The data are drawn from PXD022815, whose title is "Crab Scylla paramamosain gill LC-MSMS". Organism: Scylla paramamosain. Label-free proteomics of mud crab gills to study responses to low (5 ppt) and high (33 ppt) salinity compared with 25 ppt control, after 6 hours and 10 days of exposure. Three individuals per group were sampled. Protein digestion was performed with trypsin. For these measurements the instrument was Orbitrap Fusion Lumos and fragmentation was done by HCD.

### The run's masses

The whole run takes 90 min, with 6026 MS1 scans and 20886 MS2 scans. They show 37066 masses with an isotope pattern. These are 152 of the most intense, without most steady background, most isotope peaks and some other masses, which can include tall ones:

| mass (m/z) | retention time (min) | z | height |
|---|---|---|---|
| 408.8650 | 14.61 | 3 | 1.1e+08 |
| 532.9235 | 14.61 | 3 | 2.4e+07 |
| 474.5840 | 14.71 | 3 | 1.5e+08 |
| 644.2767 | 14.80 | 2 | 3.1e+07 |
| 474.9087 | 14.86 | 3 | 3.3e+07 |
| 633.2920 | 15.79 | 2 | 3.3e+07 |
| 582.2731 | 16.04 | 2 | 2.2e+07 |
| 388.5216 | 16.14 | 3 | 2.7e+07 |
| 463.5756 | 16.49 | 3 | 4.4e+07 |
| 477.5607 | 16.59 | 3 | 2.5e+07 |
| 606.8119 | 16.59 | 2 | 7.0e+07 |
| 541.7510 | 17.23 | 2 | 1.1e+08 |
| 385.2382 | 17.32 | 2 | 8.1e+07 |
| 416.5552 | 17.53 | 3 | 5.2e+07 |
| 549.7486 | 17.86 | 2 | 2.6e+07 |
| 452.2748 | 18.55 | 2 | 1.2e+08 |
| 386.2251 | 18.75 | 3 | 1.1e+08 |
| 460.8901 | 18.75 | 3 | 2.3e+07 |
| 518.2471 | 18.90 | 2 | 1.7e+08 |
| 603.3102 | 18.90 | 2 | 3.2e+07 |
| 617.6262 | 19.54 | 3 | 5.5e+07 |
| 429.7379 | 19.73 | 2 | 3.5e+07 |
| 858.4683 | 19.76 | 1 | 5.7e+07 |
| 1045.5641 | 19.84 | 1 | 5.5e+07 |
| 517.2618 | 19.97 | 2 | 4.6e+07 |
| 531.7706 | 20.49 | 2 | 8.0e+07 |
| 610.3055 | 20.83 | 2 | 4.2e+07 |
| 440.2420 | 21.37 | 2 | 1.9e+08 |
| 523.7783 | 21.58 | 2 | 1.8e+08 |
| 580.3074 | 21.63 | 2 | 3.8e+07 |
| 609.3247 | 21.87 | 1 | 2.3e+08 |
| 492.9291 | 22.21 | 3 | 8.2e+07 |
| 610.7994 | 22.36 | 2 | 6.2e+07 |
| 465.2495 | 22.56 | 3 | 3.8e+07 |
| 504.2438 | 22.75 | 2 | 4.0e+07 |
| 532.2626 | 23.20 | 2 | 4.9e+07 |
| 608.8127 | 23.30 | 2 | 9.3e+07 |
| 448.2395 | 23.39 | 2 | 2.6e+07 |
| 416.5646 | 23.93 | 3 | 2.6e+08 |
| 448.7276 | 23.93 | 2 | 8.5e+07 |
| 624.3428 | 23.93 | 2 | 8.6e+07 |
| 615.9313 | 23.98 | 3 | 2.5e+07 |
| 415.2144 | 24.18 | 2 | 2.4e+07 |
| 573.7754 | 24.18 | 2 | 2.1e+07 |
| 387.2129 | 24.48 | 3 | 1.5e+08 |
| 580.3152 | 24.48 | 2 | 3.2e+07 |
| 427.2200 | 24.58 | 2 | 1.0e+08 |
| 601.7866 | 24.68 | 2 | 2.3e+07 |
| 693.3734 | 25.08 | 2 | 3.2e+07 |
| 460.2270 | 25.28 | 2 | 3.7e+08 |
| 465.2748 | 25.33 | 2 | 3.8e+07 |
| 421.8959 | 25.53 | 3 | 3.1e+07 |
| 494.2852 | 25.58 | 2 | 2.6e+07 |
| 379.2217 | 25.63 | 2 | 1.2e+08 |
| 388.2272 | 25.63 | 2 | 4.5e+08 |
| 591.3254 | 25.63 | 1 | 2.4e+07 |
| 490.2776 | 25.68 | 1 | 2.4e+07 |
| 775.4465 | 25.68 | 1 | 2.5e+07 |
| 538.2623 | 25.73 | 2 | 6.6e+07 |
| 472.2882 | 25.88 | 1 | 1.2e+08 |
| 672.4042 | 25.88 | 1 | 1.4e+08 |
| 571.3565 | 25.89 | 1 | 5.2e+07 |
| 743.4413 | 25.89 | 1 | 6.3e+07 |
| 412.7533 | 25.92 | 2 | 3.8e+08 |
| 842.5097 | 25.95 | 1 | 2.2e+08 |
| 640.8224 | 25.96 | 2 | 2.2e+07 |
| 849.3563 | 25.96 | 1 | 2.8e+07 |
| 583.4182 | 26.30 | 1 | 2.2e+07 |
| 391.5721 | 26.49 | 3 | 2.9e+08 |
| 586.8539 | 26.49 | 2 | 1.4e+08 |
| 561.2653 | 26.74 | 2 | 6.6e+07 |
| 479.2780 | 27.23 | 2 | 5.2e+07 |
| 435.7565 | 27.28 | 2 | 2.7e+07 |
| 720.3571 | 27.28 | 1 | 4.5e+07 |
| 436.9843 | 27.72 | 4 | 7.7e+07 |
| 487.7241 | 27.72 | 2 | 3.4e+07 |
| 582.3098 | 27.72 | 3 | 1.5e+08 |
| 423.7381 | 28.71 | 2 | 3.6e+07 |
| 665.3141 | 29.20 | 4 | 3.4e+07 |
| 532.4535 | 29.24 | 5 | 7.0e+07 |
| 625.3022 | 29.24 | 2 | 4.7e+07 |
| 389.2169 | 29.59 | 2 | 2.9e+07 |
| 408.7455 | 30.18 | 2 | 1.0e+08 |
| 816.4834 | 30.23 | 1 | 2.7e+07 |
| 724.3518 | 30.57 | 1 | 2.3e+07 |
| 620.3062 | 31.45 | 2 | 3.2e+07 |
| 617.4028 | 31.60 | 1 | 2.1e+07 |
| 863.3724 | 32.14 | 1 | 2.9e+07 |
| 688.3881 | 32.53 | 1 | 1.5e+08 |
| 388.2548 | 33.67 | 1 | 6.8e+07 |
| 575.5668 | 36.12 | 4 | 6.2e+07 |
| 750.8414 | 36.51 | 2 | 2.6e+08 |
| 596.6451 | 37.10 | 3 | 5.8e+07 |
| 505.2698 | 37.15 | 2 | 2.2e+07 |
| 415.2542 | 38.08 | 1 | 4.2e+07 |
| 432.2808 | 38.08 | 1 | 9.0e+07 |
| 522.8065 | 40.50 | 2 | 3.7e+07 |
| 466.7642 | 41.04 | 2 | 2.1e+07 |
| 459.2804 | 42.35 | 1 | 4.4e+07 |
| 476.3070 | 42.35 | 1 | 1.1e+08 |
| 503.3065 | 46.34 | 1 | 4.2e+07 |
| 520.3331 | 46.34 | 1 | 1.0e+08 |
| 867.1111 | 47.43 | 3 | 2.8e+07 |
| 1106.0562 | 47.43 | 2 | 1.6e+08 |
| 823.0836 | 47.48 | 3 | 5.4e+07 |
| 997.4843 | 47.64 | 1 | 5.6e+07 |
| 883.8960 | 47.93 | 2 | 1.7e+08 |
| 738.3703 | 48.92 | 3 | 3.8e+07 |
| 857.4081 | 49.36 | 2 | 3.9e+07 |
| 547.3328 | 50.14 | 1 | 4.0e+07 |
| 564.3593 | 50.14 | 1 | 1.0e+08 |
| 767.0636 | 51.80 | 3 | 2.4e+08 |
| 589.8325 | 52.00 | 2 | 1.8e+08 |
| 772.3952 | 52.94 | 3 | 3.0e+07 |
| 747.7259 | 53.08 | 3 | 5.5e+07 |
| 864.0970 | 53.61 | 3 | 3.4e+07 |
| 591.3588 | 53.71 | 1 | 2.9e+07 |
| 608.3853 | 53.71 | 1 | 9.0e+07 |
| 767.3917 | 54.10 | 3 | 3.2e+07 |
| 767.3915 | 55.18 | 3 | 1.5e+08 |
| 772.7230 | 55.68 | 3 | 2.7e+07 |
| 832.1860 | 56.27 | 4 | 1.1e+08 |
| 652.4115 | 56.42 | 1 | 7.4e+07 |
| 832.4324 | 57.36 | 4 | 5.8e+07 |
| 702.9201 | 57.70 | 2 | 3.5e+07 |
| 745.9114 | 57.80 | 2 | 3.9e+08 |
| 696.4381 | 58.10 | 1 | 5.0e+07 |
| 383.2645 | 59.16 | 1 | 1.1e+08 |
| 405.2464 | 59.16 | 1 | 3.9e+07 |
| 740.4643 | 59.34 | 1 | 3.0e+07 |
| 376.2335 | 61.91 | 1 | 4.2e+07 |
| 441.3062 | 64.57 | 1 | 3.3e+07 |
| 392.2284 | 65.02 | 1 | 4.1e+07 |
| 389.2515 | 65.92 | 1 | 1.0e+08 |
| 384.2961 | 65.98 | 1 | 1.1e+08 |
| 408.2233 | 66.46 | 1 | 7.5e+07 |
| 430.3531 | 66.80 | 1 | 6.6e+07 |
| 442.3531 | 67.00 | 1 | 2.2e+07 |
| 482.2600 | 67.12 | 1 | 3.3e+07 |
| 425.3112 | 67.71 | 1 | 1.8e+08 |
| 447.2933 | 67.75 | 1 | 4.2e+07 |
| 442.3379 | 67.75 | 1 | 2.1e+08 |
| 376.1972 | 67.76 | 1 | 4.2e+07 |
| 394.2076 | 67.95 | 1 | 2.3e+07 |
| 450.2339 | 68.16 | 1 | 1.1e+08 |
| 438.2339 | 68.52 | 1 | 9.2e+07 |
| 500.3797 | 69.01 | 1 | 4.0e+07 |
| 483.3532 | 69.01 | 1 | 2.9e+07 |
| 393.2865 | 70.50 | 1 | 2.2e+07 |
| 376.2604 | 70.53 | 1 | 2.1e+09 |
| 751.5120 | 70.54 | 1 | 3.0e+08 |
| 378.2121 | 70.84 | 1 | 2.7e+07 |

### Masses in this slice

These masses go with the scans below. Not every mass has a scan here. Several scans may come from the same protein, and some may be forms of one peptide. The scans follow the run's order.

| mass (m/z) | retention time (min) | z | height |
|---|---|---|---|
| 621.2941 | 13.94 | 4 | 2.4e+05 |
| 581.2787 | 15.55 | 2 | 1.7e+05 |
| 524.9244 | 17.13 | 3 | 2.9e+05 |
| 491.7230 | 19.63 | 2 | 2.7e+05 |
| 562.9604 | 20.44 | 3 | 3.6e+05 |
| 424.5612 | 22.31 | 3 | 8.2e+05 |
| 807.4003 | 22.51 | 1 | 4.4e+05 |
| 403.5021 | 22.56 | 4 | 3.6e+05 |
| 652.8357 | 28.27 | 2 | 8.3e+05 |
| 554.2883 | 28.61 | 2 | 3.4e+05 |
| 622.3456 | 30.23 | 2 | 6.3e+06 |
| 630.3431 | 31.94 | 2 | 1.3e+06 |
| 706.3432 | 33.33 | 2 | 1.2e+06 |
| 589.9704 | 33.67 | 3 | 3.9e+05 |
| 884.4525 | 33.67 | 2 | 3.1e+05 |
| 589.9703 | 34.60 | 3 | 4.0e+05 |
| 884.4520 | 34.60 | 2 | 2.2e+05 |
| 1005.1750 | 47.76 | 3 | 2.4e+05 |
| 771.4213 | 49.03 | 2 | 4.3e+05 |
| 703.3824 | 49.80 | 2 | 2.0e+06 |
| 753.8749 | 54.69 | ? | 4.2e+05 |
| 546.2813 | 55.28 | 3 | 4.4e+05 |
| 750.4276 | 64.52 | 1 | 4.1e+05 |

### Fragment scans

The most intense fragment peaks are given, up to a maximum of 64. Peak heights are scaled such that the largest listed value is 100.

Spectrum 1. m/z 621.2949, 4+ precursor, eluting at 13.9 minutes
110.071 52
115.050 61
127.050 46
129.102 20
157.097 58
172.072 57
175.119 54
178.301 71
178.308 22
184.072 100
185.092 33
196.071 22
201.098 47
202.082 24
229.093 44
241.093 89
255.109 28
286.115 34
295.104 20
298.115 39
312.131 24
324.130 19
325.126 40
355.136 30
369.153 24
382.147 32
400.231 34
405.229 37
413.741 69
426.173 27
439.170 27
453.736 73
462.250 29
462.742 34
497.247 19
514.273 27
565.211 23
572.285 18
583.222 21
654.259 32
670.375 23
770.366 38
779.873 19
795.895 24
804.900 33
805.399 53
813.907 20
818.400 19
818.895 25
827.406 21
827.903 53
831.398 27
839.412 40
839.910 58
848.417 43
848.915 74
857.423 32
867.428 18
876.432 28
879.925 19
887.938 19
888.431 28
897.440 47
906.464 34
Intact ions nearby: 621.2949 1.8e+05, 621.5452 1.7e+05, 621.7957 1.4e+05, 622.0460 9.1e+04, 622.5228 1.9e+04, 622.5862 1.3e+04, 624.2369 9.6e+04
Explained peaks:
175.119: y1 +R
400.231: y3 +PQ
514.273: y4 +N
670.375: y5 +R
413.741: y6 2+ +R
813.907: y16 2+
857.423: y17 2+ +S
115.050: b2 +GG
172.072: b3 +G
229.093: b4 +G
286.115: b5 +G
497.247: y4-NH3
405.229: y6-NH3 2+
462.250: y7-H2O 2+
462.742: y7-NH3 2+
804.900: y16-H2O 2+
805.399: y16-NH3 2+
848.417: y17-H2O 2+
848.915: y17-NH3 2+
897.440: y18-NH3 2+
325.126: b6-H2O
382.147: b7-H2O
439.170: b8-H2O
583.222: b10-H2O
654.259: b11-H2O
201.098: a4
157.097: internal PS-CO
184.072: internal GGS-H2O
185.092: internal PS
202.082: internal GGS
Putative peptide: GGGGGGGGGSAPSGGGGGATIDDRRNPQR (confidence 90%)

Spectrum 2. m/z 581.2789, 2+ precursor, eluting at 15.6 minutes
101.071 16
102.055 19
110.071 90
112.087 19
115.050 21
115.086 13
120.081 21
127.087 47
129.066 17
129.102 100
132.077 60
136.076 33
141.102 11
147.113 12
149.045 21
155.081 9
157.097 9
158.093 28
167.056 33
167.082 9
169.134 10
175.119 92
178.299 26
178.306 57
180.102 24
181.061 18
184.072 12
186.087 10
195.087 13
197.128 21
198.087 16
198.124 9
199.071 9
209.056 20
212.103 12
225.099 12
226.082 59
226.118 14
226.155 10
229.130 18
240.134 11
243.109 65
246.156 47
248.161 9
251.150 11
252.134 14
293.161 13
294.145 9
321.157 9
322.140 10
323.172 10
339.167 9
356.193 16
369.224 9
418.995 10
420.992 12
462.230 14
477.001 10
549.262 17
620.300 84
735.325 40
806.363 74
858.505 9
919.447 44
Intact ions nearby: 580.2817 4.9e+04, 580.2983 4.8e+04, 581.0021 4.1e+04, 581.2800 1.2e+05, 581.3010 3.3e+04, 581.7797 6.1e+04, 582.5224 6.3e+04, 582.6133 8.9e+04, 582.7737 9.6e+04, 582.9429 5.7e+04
Explained peaks:
175.119: y1 +R
246.156: y2 +A
462.230: y4 +SE
549.262: y5 +S
620.300: y6 +A
735.325: y7 +N[Deamidated]
806.363: y8 +A
919.447: y9 +L
243.109: b2 +NQ
356.193: b3 +L
158.093: y1-NH3
229.130: y2-NH3
225.099: b2-H2O
226.082: b2-NH3
339.167: b3-NH3
101.071: imm. Q
102.055: imm. E
112.087: imm. R-NH3
Putative peptide: NQLAN[Deamidated]ASSEAR (confidence 99%)

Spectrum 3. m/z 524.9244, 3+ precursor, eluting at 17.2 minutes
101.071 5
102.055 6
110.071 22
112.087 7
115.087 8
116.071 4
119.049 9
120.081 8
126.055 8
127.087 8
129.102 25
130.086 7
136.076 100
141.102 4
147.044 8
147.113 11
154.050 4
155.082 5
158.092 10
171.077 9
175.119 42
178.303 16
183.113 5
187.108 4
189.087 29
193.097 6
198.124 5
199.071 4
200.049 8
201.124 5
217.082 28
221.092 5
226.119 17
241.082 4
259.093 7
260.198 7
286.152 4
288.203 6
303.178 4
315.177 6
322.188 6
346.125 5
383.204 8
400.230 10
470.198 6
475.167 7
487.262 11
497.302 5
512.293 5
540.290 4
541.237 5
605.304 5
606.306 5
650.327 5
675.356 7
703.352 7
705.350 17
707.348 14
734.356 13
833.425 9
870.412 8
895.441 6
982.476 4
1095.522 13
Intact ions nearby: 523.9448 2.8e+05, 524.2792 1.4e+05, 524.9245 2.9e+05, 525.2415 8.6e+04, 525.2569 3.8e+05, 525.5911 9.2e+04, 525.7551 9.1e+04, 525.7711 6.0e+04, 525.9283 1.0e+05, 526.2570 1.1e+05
Explained peaks:
175.119: y1 +R
303.178: y2 +Q
400.230: y3 +P
487.262: y4 +S
650.327: y5 +Y
707.348: y6 +G
870.412: y7 +Y
1095.522: y9 +PQ
705.350: y12 2+ +GTR
221.092: b2 +YG
703.352: b6
158.092: y1-NH3
286.152: y2-NH3
383.204: y3-NH3
193.097: a2
675.356: a6
315.177: internal GTR
101.071: imm. Q
112.087: imm. R-NH3
136.076: imm. Y
Putative peptide: YGTRPQYGYSPQR (confidence 99%)

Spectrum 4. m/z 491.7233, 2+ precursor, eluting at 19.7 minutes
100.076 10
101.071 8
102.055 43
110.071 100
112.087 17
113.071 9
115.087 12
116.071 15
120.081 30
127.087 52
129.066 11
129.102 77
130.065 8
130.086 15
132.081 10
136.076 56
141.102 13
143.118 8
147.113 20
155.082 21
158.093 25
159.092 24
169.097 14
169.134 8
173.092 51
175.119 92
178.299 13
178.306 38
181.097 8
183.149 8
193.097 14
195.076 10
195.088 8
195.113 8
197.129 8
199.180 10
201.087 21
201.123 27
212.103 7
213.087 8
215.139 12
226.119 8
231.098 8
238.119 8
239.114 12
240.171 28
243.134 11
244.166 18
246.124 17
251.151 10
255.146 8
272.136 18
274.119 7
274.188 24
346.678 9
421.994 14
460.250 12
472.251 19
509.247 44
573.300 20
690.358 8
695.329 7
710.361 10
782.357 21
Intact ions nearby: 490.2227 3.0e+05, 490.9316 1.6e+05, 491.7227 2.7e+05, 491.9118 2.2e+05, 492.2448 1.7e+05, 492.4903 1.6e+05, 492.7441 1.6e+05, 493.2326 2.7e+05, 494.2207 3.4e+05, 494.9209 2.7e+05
Explained peaks:
175.119: y1 +R
509.247: y4 +GYN
695.329: y5 +W
782.357: y6 +S
201.087: b2 +AE
158.093: y1-NH3
272.136: y2-NH3
173.092: a2
102.055: imm. E
112.087: imm. R-NH3
136.076: imm. Y
159.092: imm. W
Putative peptide: AESWGYNR (confidence 98%)

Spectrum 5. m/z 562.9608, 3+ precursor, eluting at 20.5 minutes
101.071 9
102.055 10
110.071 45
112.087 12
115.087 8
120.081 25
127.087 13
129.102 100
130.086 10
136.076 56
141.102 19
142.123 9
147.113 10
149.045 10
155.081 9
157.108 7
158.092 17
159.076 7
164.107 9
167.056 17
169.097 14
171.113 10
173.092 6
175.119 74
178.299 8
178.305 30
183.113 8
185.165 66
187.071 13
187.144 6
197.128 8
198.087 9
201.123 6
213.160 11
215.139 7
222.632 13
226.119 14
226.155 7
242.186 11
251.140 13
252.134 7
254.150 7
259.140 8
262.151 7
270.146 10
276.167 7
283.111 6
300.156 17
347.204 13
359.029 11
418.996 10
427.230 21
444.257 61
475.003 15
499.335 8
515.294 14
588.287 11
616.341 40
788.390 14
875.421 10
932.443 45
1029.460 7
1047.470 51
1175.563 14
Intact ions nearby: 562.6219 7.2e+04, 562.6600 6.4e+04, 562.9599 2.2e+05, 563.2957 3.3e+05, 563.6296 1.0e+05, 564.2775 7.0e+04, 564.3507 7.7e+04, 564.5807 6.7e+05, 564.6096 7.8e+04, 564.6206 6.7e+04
Explained peaks:
175.119: y1 +R
276.167: y2 +T
347.204: y3 +A
444.257: y4 +P
222.632: y4 2+
515.294: y5 +A
616.341: y6 +T
788.390: y8 +GD
875.421: y9 +S
932.443: y10 +G
1047.470: y11 +D
1175.563: y12 +K
588.287: y12 2+
213.160: b2 +VL
157.108: y1-H2O
158.092: y1-NH3
259.140: y2-NH3
427.230: y4-NH3
1029.460: y11-H2O
185.165: a2
242.186: a3
141.102: internal AP-CO
155.081: internal TA-H2O
159.076: internal GE-CO
169.097: internal AP
171.113: internal LG
173.092: internal TA
187.071: internal GE
252.134: internal TAP-H2O
270.146: internal TAP
300.156: internal LGE
102.055: imm. E
112.087: imm. R-NH3
Putative peptide: VLGEIKDGSGDTAPATR (confidence 99%)

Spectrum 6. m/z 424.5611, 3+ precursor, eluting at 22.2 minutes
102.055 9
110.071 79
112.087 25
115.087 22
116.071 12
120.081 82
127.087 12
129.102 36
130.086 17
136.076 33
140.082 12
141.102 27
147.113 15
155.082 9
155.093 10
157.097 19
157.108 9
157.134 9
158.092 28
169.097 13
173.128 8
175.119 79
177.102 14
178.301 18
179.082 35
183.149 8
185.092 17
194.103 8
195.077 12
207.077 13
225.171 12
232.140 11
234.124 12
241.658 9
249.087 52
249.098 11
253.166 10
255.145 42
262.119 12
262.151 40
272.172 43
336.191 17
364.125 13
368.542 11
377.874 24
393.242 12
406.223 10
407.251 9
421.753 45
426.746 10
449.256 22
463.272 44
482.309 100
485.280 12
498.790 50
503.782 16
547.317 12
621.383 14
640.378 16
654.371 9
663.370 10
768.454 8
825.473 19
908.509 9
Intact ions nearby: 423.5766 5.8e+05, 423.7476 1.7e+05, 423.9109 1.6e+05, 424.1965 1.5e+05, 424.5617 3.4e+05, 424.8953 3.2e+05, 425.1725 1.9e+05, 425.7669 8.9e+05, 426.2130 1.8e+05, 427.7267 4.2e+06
Explained peaks:
175.119: y1 +R
272.172: y2 +P
482.309: y4 +PL
241.658: y4 2+
393.242: y6 2+ +FR
421.753: y7 2+ +G
157.108: y1-H2O
158.092: y1-NH3
621.383: y5-NH3
768.454: y6-NH3
825.473: y7-NH3
195.077: b2-NH3
255.145: a3
112.087: imm. R-NH3
120.081: imm. F
Putative peptide: NPAM[Oxidation]GFRPLPR (confidence 99%)

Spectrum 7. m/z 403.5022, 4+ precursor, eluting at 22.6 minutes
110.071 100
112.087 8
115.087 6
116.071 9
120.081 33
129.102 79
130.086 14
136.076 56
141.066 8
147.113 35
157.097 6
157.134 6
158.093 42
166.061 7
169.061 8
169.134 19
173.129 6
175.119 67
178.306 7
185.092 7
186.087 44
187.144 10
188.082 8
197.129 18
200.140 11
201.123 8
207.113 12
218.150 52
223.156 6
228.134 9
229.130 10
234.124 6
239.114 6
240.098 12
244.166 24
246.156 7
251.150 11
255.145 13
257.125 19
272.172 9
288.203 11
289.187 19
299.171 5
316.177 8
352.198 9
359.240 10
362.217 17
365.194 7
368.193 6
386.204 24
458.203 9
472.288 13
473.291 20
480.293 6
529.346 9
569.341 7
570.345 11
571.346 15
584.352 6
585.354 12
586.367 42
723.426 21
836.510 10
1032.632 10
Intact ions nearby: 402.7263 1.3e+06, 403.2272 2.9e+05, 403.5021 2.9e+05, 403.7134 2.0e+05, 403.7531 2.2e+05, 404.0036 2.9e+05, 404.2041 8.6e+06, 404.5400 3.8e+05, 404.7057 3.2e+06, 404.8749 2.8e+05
Explained peaks:
175.119: y1 +R
246.156: y2 +A
359.240: y3 +L
529.346: y5 +GI
586.367: y6 +G
723.426: y7 +H
362.217: y7 2+
836.510: y8 +I
1032.632: y10 +PV
585.354: y11 2+ +H
158.093: y1-NH3
229.130: y2-NH3
569.341: y6-NH3
228.134: internal GGI
352.198: internal TLH
365.194: internal IHGG
480.293: internal KTLH
110.071: imm. H
112.087: imm. R-NH3
Putative peptide: VKTLHPVIHGGILAR (confidence 99%)

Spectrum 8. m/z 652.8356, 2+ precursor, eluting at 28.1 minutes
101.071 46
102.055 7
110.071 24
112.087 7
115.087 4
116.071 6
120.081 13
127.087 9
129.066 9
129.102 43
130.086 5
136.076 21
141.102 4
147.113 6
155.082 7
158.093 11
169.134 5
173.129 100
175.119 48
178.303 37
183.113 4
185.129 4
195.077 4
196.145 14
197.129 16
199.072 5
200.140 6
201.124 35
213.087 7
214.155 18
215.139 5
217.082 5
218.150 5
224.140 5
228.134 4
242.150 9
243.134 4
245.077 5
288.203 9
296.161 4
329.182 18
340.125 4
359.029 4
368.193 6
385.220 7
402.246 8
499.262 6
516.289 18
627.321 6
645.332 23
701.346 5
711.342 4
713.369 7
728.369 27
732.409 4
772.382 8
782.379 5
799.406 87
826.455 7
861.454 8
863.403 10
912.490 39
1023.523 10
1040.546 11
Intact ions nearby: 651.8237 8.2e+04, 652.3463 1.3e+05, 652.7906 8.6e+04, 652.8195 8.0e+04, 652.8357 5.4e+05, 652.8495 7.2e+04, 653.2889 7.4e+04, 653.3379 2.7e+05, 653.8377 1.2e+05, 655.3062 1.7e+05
Explained peaks:
175.119: y1 +R
288.203: y2 +L
402.246: y3 +N
516.289: y4 +N
645.332: y5 +E
863.403: y7 +AM[Oxidation]
201.124: b2 +SL
329.182: b3 +Q
158.093: y1-NH3
385.220: y3-NH3
499.262: y4-NH3
627.321: y5-H2O
728.369: y6-CH4SO
799.406: y7-CH4SO
912.490: y8-CH4SO
1040.546: y9-CH4SO
183.113: b2-H2O
173.129: a2
101.071: imm. Q
102.055: imm. E
112.087: imm. R-NH3
Putative peptide: SLQIAM[Oxidation]ENNLR (confidence 99%)

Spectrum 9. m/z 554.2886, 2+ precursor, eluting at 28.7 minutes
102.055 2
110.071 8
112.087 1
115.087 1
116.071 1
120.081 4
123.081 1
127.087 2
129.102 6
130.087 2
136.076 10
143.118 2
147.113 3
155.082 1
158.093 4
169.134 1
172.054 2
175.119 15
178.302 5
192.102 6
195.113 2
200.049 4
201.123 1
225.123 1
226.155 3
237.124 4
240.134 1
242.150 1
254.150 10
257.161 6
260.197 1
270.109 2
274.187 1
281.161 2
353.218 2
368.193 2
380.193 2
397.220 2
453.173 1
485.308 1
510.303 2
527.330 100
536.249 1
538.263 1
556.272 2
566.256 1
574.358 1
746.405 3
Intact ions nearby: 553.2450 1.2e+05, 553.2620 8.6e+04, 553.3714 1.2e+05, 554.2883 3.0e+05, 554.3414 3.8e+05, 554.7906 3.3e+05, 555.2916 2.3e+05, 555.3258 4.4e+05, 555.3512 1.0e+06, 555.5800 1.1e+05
Explained peaks:
147.113: y1 +K
260.197: y2 +L
574.358: y6
746.405: y8 +GD
129.102: y1-H2O
130.087: y1-NH3
237.124: a2
136.076: imm. Y
Putative peptide: YTPGDGGSLLK (confidence 90%)

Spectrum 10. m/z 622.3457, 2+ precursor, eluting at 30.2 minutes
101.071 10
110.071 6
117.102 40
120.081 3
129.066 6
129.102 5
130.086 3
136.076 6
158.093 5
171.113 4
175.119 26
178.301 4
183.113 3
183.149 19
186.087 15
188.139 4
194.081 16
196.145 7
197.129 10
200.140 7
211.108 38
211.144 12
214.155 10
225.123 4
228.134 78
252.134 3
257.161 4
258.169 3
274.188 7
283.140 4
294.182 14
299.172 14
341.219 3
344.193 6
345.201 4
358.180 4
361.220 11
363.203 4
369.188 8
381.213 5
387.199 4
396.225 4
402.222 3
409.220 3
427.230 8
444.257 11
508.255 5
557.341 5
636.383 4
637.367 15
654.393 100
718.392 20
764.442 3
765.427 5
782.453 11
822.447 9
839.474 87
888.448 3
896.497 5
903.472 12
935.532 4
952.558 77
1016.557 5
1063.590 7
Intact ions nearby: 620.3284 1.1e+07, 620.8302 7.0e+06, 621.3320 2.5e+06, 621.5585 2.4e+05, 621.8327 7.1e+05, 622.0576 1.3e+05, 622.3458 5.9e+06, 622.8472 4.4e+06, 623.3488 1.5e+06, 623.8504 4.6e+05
Explained peaks:
175.119: y1 +R
274.188: y2 +V
361.220: y3 +S
508.255: y4 +M[Oxidation]
718.392: y6 +PI
903.472: y8 +GQ
1016.557: y9 +I
228.134: b2 +VQ
341.219: b3 +I
158.093: y1-NH3
257.161: y2-NH3
344.193: y3-NH3
444.257: y4-CH4SO
557.341: y5-CH4SO
654.393: y6-CH4SO
782.453: y7-CH4SO
839.474: y8-CH4SO
952.558: y9-CH4SO
211.108: b2-NH3
381.213: b4-NH3
200.140: a2
283.140: internal GQP
299.172: internal QIG
358.180: internal PIM[Oxidation]
396.225: internal IGQP
427.230: internal QIGQ
101.071: imm. Q
Putative peptide: VQIGQPIM[Oxidation]SVR (confidence 99%)

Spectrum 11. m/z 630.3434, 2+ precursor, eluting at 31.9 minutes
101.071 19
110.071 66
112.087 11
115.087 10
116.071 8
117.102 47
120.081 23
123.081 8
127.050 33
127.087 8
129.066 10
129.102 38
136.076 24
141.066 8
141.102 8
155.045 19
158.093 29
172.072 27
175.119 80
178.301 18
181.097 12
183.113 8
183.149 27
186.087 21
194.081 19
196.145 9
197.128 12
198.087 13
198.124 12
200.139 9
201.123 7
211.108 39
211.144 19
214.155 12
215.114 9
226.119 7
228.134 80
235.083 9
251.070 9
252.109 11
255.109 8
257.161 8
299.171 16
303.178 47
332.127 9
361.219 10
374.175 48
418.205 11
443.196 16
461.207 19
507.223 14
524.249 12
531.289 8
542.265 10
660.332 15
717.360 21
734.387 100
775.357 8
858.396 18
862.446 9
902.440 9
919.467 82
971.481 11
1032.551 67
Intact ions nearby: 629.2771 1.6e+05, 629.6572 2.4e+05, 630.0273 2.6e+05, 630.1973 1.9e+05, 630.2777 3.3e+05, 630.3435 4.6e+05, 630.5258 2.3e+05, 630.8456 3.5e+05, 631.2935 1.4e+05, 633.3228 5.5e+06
Compared with scan 10, this peptide measures about 16.00 Da heavier. Shared peaks include that scan's b2, y1 and y3. Moved by the same mass: scan 10's y4 to 524.249, y6 to 734.387, y8 to 919.467, y9 to 1032.551.
Explained peaks:
175.119: y1 +R
361.219: y3 +SV
524.249: y4 +M[Dioxidation]
734.387: y6 +PI
862.446: y7 +Q
919.467: y8 +G
1032.551: y9 +I
228.134: b2 +VQ
158.093: y1-NH3
257.161: y2-NH3
507.223: y4-NH3
717.360: y6-NH3
902.440: y8-NH3
211.108: b2-NH3
200.139: a2
183.149: internal PI-CO
186.087: internal GQ
198.124: internal QP-CO
211.144: internal PI
226.119: internal QP
251.070: internal M[Dioxidation]S
299.171: internal QIG
374.175: internal PIM[Dioxidation]
461.207: internal PIM[Dioxidation]S
101.071: imm. Q
112.087: imm. R-NH3
Putative peptide: VQIGQPIM[Dioxidation]SVR (confidence 90%)

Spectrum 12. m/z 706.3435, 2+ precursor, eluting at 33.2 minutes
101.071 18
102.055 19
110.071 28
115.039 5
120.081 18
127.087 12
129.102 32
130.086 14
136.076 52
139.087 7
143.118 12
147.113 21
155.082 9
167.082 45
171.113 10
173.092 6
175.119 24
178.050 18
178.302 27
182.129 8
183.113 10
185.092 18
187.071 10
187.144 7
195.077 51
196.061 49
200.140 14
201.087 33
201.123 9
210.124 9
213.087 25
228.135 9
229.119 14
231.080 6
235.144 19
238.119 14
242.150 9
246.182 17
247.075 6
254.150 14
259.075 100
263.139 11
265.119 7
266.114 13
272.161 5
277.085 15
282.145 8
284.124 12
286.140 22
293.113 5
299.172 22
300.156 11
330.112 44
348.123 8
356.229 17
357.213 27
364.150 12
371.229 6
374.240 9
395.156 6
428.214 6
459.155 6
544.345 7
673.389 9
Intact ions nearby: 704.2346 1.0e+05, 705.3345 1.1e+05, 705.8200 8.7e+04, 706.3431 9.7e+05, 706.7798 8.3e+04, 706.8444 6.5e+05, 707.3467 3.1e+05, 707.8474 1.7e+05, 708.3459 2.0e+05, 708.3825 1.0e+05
Explained peaks:
147.113: y1 +K
246.182: y2 +V
374.240: y3 +Q
544.345: y5 +GI
673.389: y6 +E
277.085: b2 +EM[Oxidation]
348.123: b3 +A
129.102: y1-H2O
130.086: y1-NH3
356.229: y3-H2O
357.213: y3-NH3
213.087: b2-CH4SO
259.075: b2-H2O
284.124: b3-CH4SO
330.112: b3-H2O
459.155: b4-H2O
102.055: a1
282.145: internal EGI-H2O
286.140: internal VEG
299.172: internal GIQ
300.156: internal EGI
364.150: internal AEY
428.214: internal EGIQ
101.071: imm. Q
136.076: imm. Y
Putative peptide: EM[Oxidation]AEYVEGIQVK (confidence 99%)

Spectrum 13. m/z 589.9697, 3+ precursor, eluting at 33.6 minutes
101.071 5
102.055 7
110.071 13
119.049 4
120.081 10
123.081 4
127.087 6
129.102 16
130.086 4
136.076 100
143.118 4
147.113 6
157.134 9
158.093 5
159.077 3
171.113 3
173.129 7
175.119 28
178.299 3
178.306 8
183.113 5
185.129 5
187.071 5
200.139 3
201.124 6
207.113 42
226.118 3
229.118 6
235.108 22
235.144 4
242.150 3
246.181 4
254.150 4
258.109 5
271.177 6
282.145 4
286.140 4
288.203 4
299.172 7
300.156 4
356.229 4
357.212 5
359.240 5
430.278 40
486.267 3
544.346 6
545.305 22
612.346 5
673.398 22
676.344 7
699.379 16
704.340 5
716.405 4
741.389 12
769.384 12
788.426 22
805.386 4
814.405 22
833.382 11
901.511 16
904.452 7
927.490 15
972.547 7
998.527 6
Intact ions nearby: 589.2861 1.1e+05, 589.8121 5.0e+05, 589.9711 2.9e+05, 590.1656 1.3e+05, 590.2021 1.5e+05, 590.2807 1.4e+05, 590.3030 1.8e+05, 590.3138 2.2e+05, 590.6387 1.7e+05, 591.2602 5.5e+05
Against scan 12, the neutral mass is about 356.21 Da heavier. Shared peaks include scan 12's y1, y2 and y5. Moved by the same mass: that scan's b3 to 704.340 (b6 here).
Explained peaks:
147.113: y1 +K
246.181: y2 +V
544.346: y5 +GIQ
201.124: b2 +SI
486.267: b4 +RE
704.340: b6 +M[Oxidation]A
833.382: b7 +E
129.102: y1-H2O
130.086: y1-NH3
356.229: y3-H2O
357.212: y3-NH3
183.113: b2-H2O
769.384: b7-CH4SO
173.129: a2
676.344: a6
805.386: a7
282.145: internal EGI-H2O
286.140: internal VEG
299.172: internal GIQ
300.156: internal EGI
101.071: imm. Q
102.055: imm. E
136.076: imm. Y
Putative peptide: SIREM[Oxidation]AEYVEGIQVK (confidence 99%)

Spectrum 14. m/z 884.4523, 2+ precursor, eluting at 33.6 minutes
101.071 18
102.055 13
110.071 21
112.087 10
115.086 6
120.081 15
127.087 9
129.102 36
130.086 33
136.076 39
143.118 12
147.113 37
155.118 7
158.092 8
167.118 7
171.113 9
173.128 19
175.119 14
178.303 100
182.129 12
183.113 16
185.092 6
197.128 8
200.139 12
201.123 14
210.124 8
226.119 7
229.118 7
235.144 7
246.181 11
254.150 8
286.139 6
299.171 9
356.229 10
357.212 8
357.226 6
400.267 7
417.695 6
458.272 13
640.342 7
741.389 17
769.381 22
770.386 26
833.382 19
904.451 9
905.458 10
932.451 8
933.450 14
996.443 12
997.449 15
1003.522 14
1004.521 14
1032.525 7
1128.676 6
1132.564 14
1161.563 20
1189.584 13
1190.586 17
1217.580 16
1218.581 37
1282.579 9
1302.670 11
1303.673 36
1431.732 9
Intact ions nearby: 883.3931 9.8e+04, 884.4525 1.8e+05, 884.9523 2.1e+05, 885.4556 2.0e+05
The same neutral mass as scan 13, at another charge and at about the same time. Shared peaks include scan 13's b2, b7, y1 and y2.
Explained peaks:
147.113: y1 +K
246.181: y2 +V
201.123: b2 +SI
357.226: b3 +R
833.382: b7
996.443: b8 +Y
129.102: y1-H2O
130.086: y1-NH3
356.229: y3-H2O
357.212: y3-NH3
183.113: b2-H2O
640.342: b6-CH4SO
769.381: b7-CH4SO
932.451: b8-CH4SO
1217.580: b11-CH4SO
173.128: a2
286.139: internal VEG
299.171: internal GIQ
101.071: imm. Q
102.055: imm. E
112.087: imm. R-NH3
136.076: imm. Y
997.449: b8 iso1
Putative peptide: SIREM[Oxidation]AEYVEGIQVK (confidence 90%)

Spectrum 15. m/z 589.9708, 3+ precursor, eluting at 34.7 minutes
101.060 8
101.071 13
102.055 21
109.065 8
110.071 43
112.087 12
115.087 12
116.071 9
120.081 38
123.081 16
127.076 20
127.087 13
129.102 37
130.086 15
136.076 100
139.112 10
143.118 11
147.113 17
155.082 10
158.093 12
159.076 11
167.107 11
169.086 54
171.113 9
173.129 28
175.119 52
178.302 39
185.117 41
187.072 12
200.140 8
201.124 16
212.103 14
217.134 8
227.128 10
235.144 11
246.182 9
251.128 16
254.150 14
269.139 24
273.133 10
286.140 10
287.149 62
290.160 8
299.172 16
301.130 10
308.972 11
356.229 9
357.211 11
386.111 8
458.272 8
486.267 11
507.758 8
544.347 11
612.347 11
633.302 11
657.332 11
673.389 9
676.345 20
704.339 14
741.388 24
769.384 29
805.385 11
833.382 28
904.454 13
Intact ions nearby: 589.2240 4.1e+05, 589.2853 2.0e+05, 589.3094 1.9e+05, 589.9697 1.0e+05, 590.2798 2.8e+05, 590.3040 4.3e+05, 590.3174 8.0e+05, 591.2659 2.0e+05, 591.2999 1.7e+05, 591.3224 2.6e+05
Same neutral mass as scan 14, in a different charge state. Shared peaks include that scan's b2, b7, y1 and y2.
Explained peaks:
147.113: y1 +K
246.182: y2 +V
544.347: y5 +GIQ
673.389: y6 +E
201.124: b2 +SI
486.267: b4 +RE
633.302: b5 +M[Oxidation]
704.339: b6 +A
833.382: b7 +E
129.102: y1-H2O
130.086: y1-NH3
356.229: y3-H2O
357.211: y3-NH3
769.384: b7-CH4SO
173.129: a2
458.272: a4
676.345: a6
805.385: a7
286.140: internal VEG
299.172: internal GIQ
101.071: imm. Q
102.055: imm. E
112.087: imm. R-NH3
136.076: imm. Y
Putative peptide: SIREM[Oxidation]AEYVEGIQVK (confidence 99%)

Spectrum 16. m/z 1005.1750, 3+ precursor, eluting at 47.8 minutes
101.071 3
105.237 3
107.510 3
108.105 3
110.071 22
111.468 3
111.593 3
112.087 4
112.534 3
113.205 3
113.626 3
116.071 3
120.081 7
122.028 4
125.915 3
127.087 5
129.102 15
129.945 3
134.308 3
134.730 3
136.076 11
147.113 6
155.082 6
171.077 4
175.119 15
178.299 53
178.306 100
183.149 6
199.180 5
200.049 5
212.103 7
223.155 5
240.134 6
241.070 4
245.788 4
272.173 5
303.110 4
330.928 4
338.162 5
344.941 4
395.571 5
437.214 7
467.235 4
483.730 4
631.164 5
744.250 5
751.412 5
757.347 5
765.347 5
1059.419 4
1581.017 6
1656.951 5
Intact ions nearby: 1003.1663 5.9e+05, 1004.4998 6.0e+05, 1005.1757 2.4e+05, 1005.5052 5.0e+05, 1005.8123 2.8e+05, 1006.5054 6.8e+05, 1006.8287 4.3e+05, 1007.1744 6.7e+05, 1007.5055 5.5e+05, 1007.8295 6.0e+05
Explained peaks: none made
Putative peptide: unidentified

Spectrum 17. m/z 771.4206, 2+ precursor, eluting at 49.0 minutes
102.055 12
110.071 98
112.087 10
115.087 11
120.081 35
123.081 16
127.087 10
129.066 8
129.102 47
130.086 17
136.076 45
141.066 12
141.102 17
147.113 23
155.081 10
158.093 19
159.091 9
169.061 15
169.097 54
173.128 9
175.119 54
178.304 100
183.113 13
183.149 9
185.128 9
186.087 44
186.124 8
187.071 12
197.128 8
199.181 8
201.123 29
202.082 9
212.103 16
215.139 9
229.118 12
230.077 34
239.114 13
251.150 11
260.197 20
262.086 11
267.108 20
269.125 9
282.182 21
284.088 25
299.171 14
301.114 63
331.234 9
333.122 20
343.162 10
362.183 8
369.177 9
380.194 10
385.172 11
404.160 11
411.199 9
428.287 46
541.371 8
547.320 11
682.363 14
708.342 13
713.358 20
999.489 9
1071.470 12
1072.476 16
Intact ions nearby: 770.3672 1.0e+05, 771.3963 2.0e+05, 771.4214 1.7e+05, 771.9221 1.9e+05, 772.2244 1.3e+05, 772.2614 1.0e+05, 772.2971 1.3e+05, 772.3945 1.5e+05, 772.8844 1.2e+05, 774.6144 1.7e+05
Explained peaks:
147.113: y1 +K
260.197: y2 +I
331.234: y3 +A
428.287: y4 +P
541.371: y5 +L
186.087: b2 +AN
301.114: b3 +D
129.102: y1-H2O
130.086: y1-NH3
169.061: b2-NH3
284.088: b3-NH3
158.093: a2
282.182: internal LPA
299.171: internal NAL
333.122: internal AM[Oxidation]N
343.162: internal NDI
404.160: internal AAM[Oxidation]N
Putative peptide: ANDIAAM[Oxidation]NALLPAIK (confidence 90%)

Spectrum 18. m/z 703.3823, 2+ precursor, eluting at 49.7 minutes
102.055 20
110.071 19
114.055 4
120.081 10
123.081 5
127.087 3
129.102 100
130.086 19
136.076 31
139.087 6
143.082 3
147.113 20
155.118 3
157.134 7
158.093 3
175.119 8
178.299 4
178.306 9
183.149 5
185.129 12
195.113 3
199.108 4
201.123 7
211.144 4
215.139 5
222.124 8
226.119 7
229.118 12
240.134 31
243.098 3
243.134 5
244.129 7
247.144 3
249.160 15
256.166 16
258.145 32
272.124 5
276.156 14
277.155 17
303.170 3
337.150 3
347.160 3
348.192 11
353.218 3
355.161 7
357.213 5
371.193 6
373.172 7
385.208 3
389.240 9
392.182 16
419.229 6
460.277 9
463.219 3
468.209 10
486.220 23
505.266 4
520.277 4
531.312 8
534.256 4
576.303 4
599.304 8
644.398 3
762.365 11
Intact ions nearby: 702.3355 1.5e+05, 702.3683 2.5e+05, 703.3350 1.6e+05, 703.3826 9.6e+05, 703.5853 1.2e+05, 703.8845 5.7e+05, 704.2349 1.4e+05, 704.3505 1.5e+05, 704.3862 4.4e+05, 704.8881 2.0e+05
Explained peaks:
147.113: y1 +K
276.156: y2 +E
389.240: y3 +L
460.277: y4 +A
531.312: y5 +A
644.398: y6 +I
114.055: b1 +[Acetyl]-A
243.098: b2 +E
371.193: b3 +K
486.220: b4 +D
599.304: b5 +L
762.365: b6 +Y
129.102: y1-H2O
130.086: y1-NH3
258.145: y2-H2O
468.209: b4-H2O
373.172: b6-NH3 2+
256.166: internal IAA
348.192: internal YIA
357.213: internal KDL
385.208: internal AALE
392.182: internal DLY
419.229: internal YIAA
505.266: internal DLYI
520.277: internal KDLY
102.055: imm. E
136.076: imm. Y
Putative peptide: [Acetyl]-AEKDLYIAALEK (confidence 99%)

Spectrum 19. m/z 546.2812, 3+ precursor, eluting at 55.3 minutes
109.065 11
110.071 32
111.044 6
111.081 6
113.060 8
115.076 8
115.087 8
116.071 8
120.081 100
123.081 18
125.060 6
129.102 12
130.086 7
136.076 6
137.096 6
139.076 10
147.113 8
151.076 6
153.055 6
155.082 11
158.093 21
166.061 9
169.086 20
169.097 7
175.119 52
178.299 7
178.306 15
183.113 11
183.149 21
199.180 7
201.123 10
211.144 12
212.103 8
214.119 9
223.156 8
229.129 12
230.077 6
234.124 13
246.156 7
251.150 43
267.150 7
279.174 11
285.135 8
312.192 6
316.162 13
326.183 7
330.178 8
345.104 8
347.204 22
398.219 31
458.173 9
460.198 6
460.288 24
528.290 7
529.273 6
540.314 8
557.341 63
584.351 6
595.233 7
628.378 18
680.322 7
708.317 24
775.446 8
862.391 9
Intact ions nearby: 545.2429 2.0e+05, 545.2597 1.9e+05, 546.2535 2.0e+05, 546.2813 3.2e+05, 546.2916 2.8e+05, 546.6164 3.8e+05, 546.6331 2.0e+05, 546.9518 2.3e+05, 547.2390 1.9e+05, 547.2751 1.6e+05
Explained peaks: none made
Putative peptide: not identified

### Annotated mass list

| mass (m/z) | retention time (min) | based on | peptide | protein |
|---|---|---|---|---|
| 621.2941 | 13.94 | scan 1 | GGGGGGGGGSAPSGGGGGATIDDRRNPQR | RRM domain-containing protein (A0AAW0TSG2) |
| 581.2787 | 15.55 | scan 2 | NQLAN[Deamidated]ASSEAR | superoxide dismutase (D2KHX0) |
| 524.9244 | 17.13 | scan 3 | YGTRPQYGYSPQR | RRM domain-containing protein (A0AAW0TSG2) |
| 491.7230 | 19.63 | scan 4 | AESWGYNR | Uncharacterized protein (A0AAW0SSU9) |
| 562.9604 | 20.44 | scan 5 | VLGEIKDGSGDTAPATR | Bifunctional purine biosynthesis protein ATIC (A0AAW0TWC8) |
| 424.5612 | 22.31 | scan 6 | NPAM[Oxidation]GFRPLPR | Uncharacterized protein (A0AAW0SSU9) |
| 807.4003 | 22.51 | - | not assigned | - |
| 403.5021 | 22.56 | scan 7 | VKTLHPVIHGGILAR | Bifunctional purine biosynthesis protein ATIC (A0AAW0TWC8) |
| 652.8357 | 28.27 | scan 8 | SLQIAM[Oxidation]ENNLR | Macro domain-containing protein (A0AAW0SY06) |
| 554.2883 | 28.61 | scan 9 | YTPGDGGSLLK | Uncharacterized protein (A0AAW0SSU9) |
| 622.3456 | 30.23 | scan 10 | VQIGQPIM[Oxidation]SVR | Ribosomal protein L10 (D2DSZ1) |
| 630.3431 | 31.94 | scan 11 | VQIGQPIM[Dioxidation]SVR | Ribosomal protein L10 (D2DSZ1) |
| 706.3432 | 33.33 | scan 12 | EM[Oxidation]AEYVEGIQVK | superoxide dismutase (D2KHX0) |
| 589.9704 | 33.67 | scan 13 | SIREM[Oxidation]AEYVEGIQVK | superoxide dismutase (D2KHX0) |
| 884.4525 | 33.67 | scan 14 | SIREM[Oxidation]AEYVEGIQVK | superoxide dismutase (D2KHX0) |
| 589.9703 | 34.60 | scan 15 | SIREM[Oxidation]AEYVEGIQVK | superoxide dismutase (D2KHX0) |
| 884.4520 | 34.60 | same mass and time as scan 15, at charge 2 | SIREM[Oxidation]AEYVEGIQVK | superoxide dismutase (D2KHX0) |
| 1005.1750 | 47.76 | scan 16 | not assigned | - |
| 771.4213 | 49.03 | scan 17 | ANDIAAM[Oxidation]NALLPAIK | superoxide dismutase (D2KHX0) |
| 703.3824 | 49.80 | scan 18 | [Acetyl]-AEKDLYIAALEK | superoxide dismutase (D2KHX0) |
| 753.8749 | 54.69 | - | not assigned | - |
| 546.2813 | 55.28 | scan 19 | not assigned | - |
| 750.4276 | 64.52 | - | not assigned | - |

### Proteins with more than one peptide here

- Scans 1 and 3: 2 peptides of RRM domain-containing protein (O3P69_010246, A0AAW0TSG2). These scans cover residues 11-52 of its 765 residues.
- Scans 2, 12, 13, 14, 15, 17 and 18: 5 peptides of superoxide dismutase (D2KHX0). These scans cover residues 2-13, 29-54 and 135-149 of its 286 residues.
- Scans 4, 6 and 9: 3 peptides of Uncharacterized protein (O3P69_018791, A0AAW0SSU9). These scans cover residues 74-95 and 169-176 of its 315 residues.
- Scans 5 and 7: 2 peptides of Bifunctional purine biosynthesis protein ATIC (O3P69_017433, A0AAW0TWC8). These scans cover residues 66-80 and 156-172 of its 592 residues.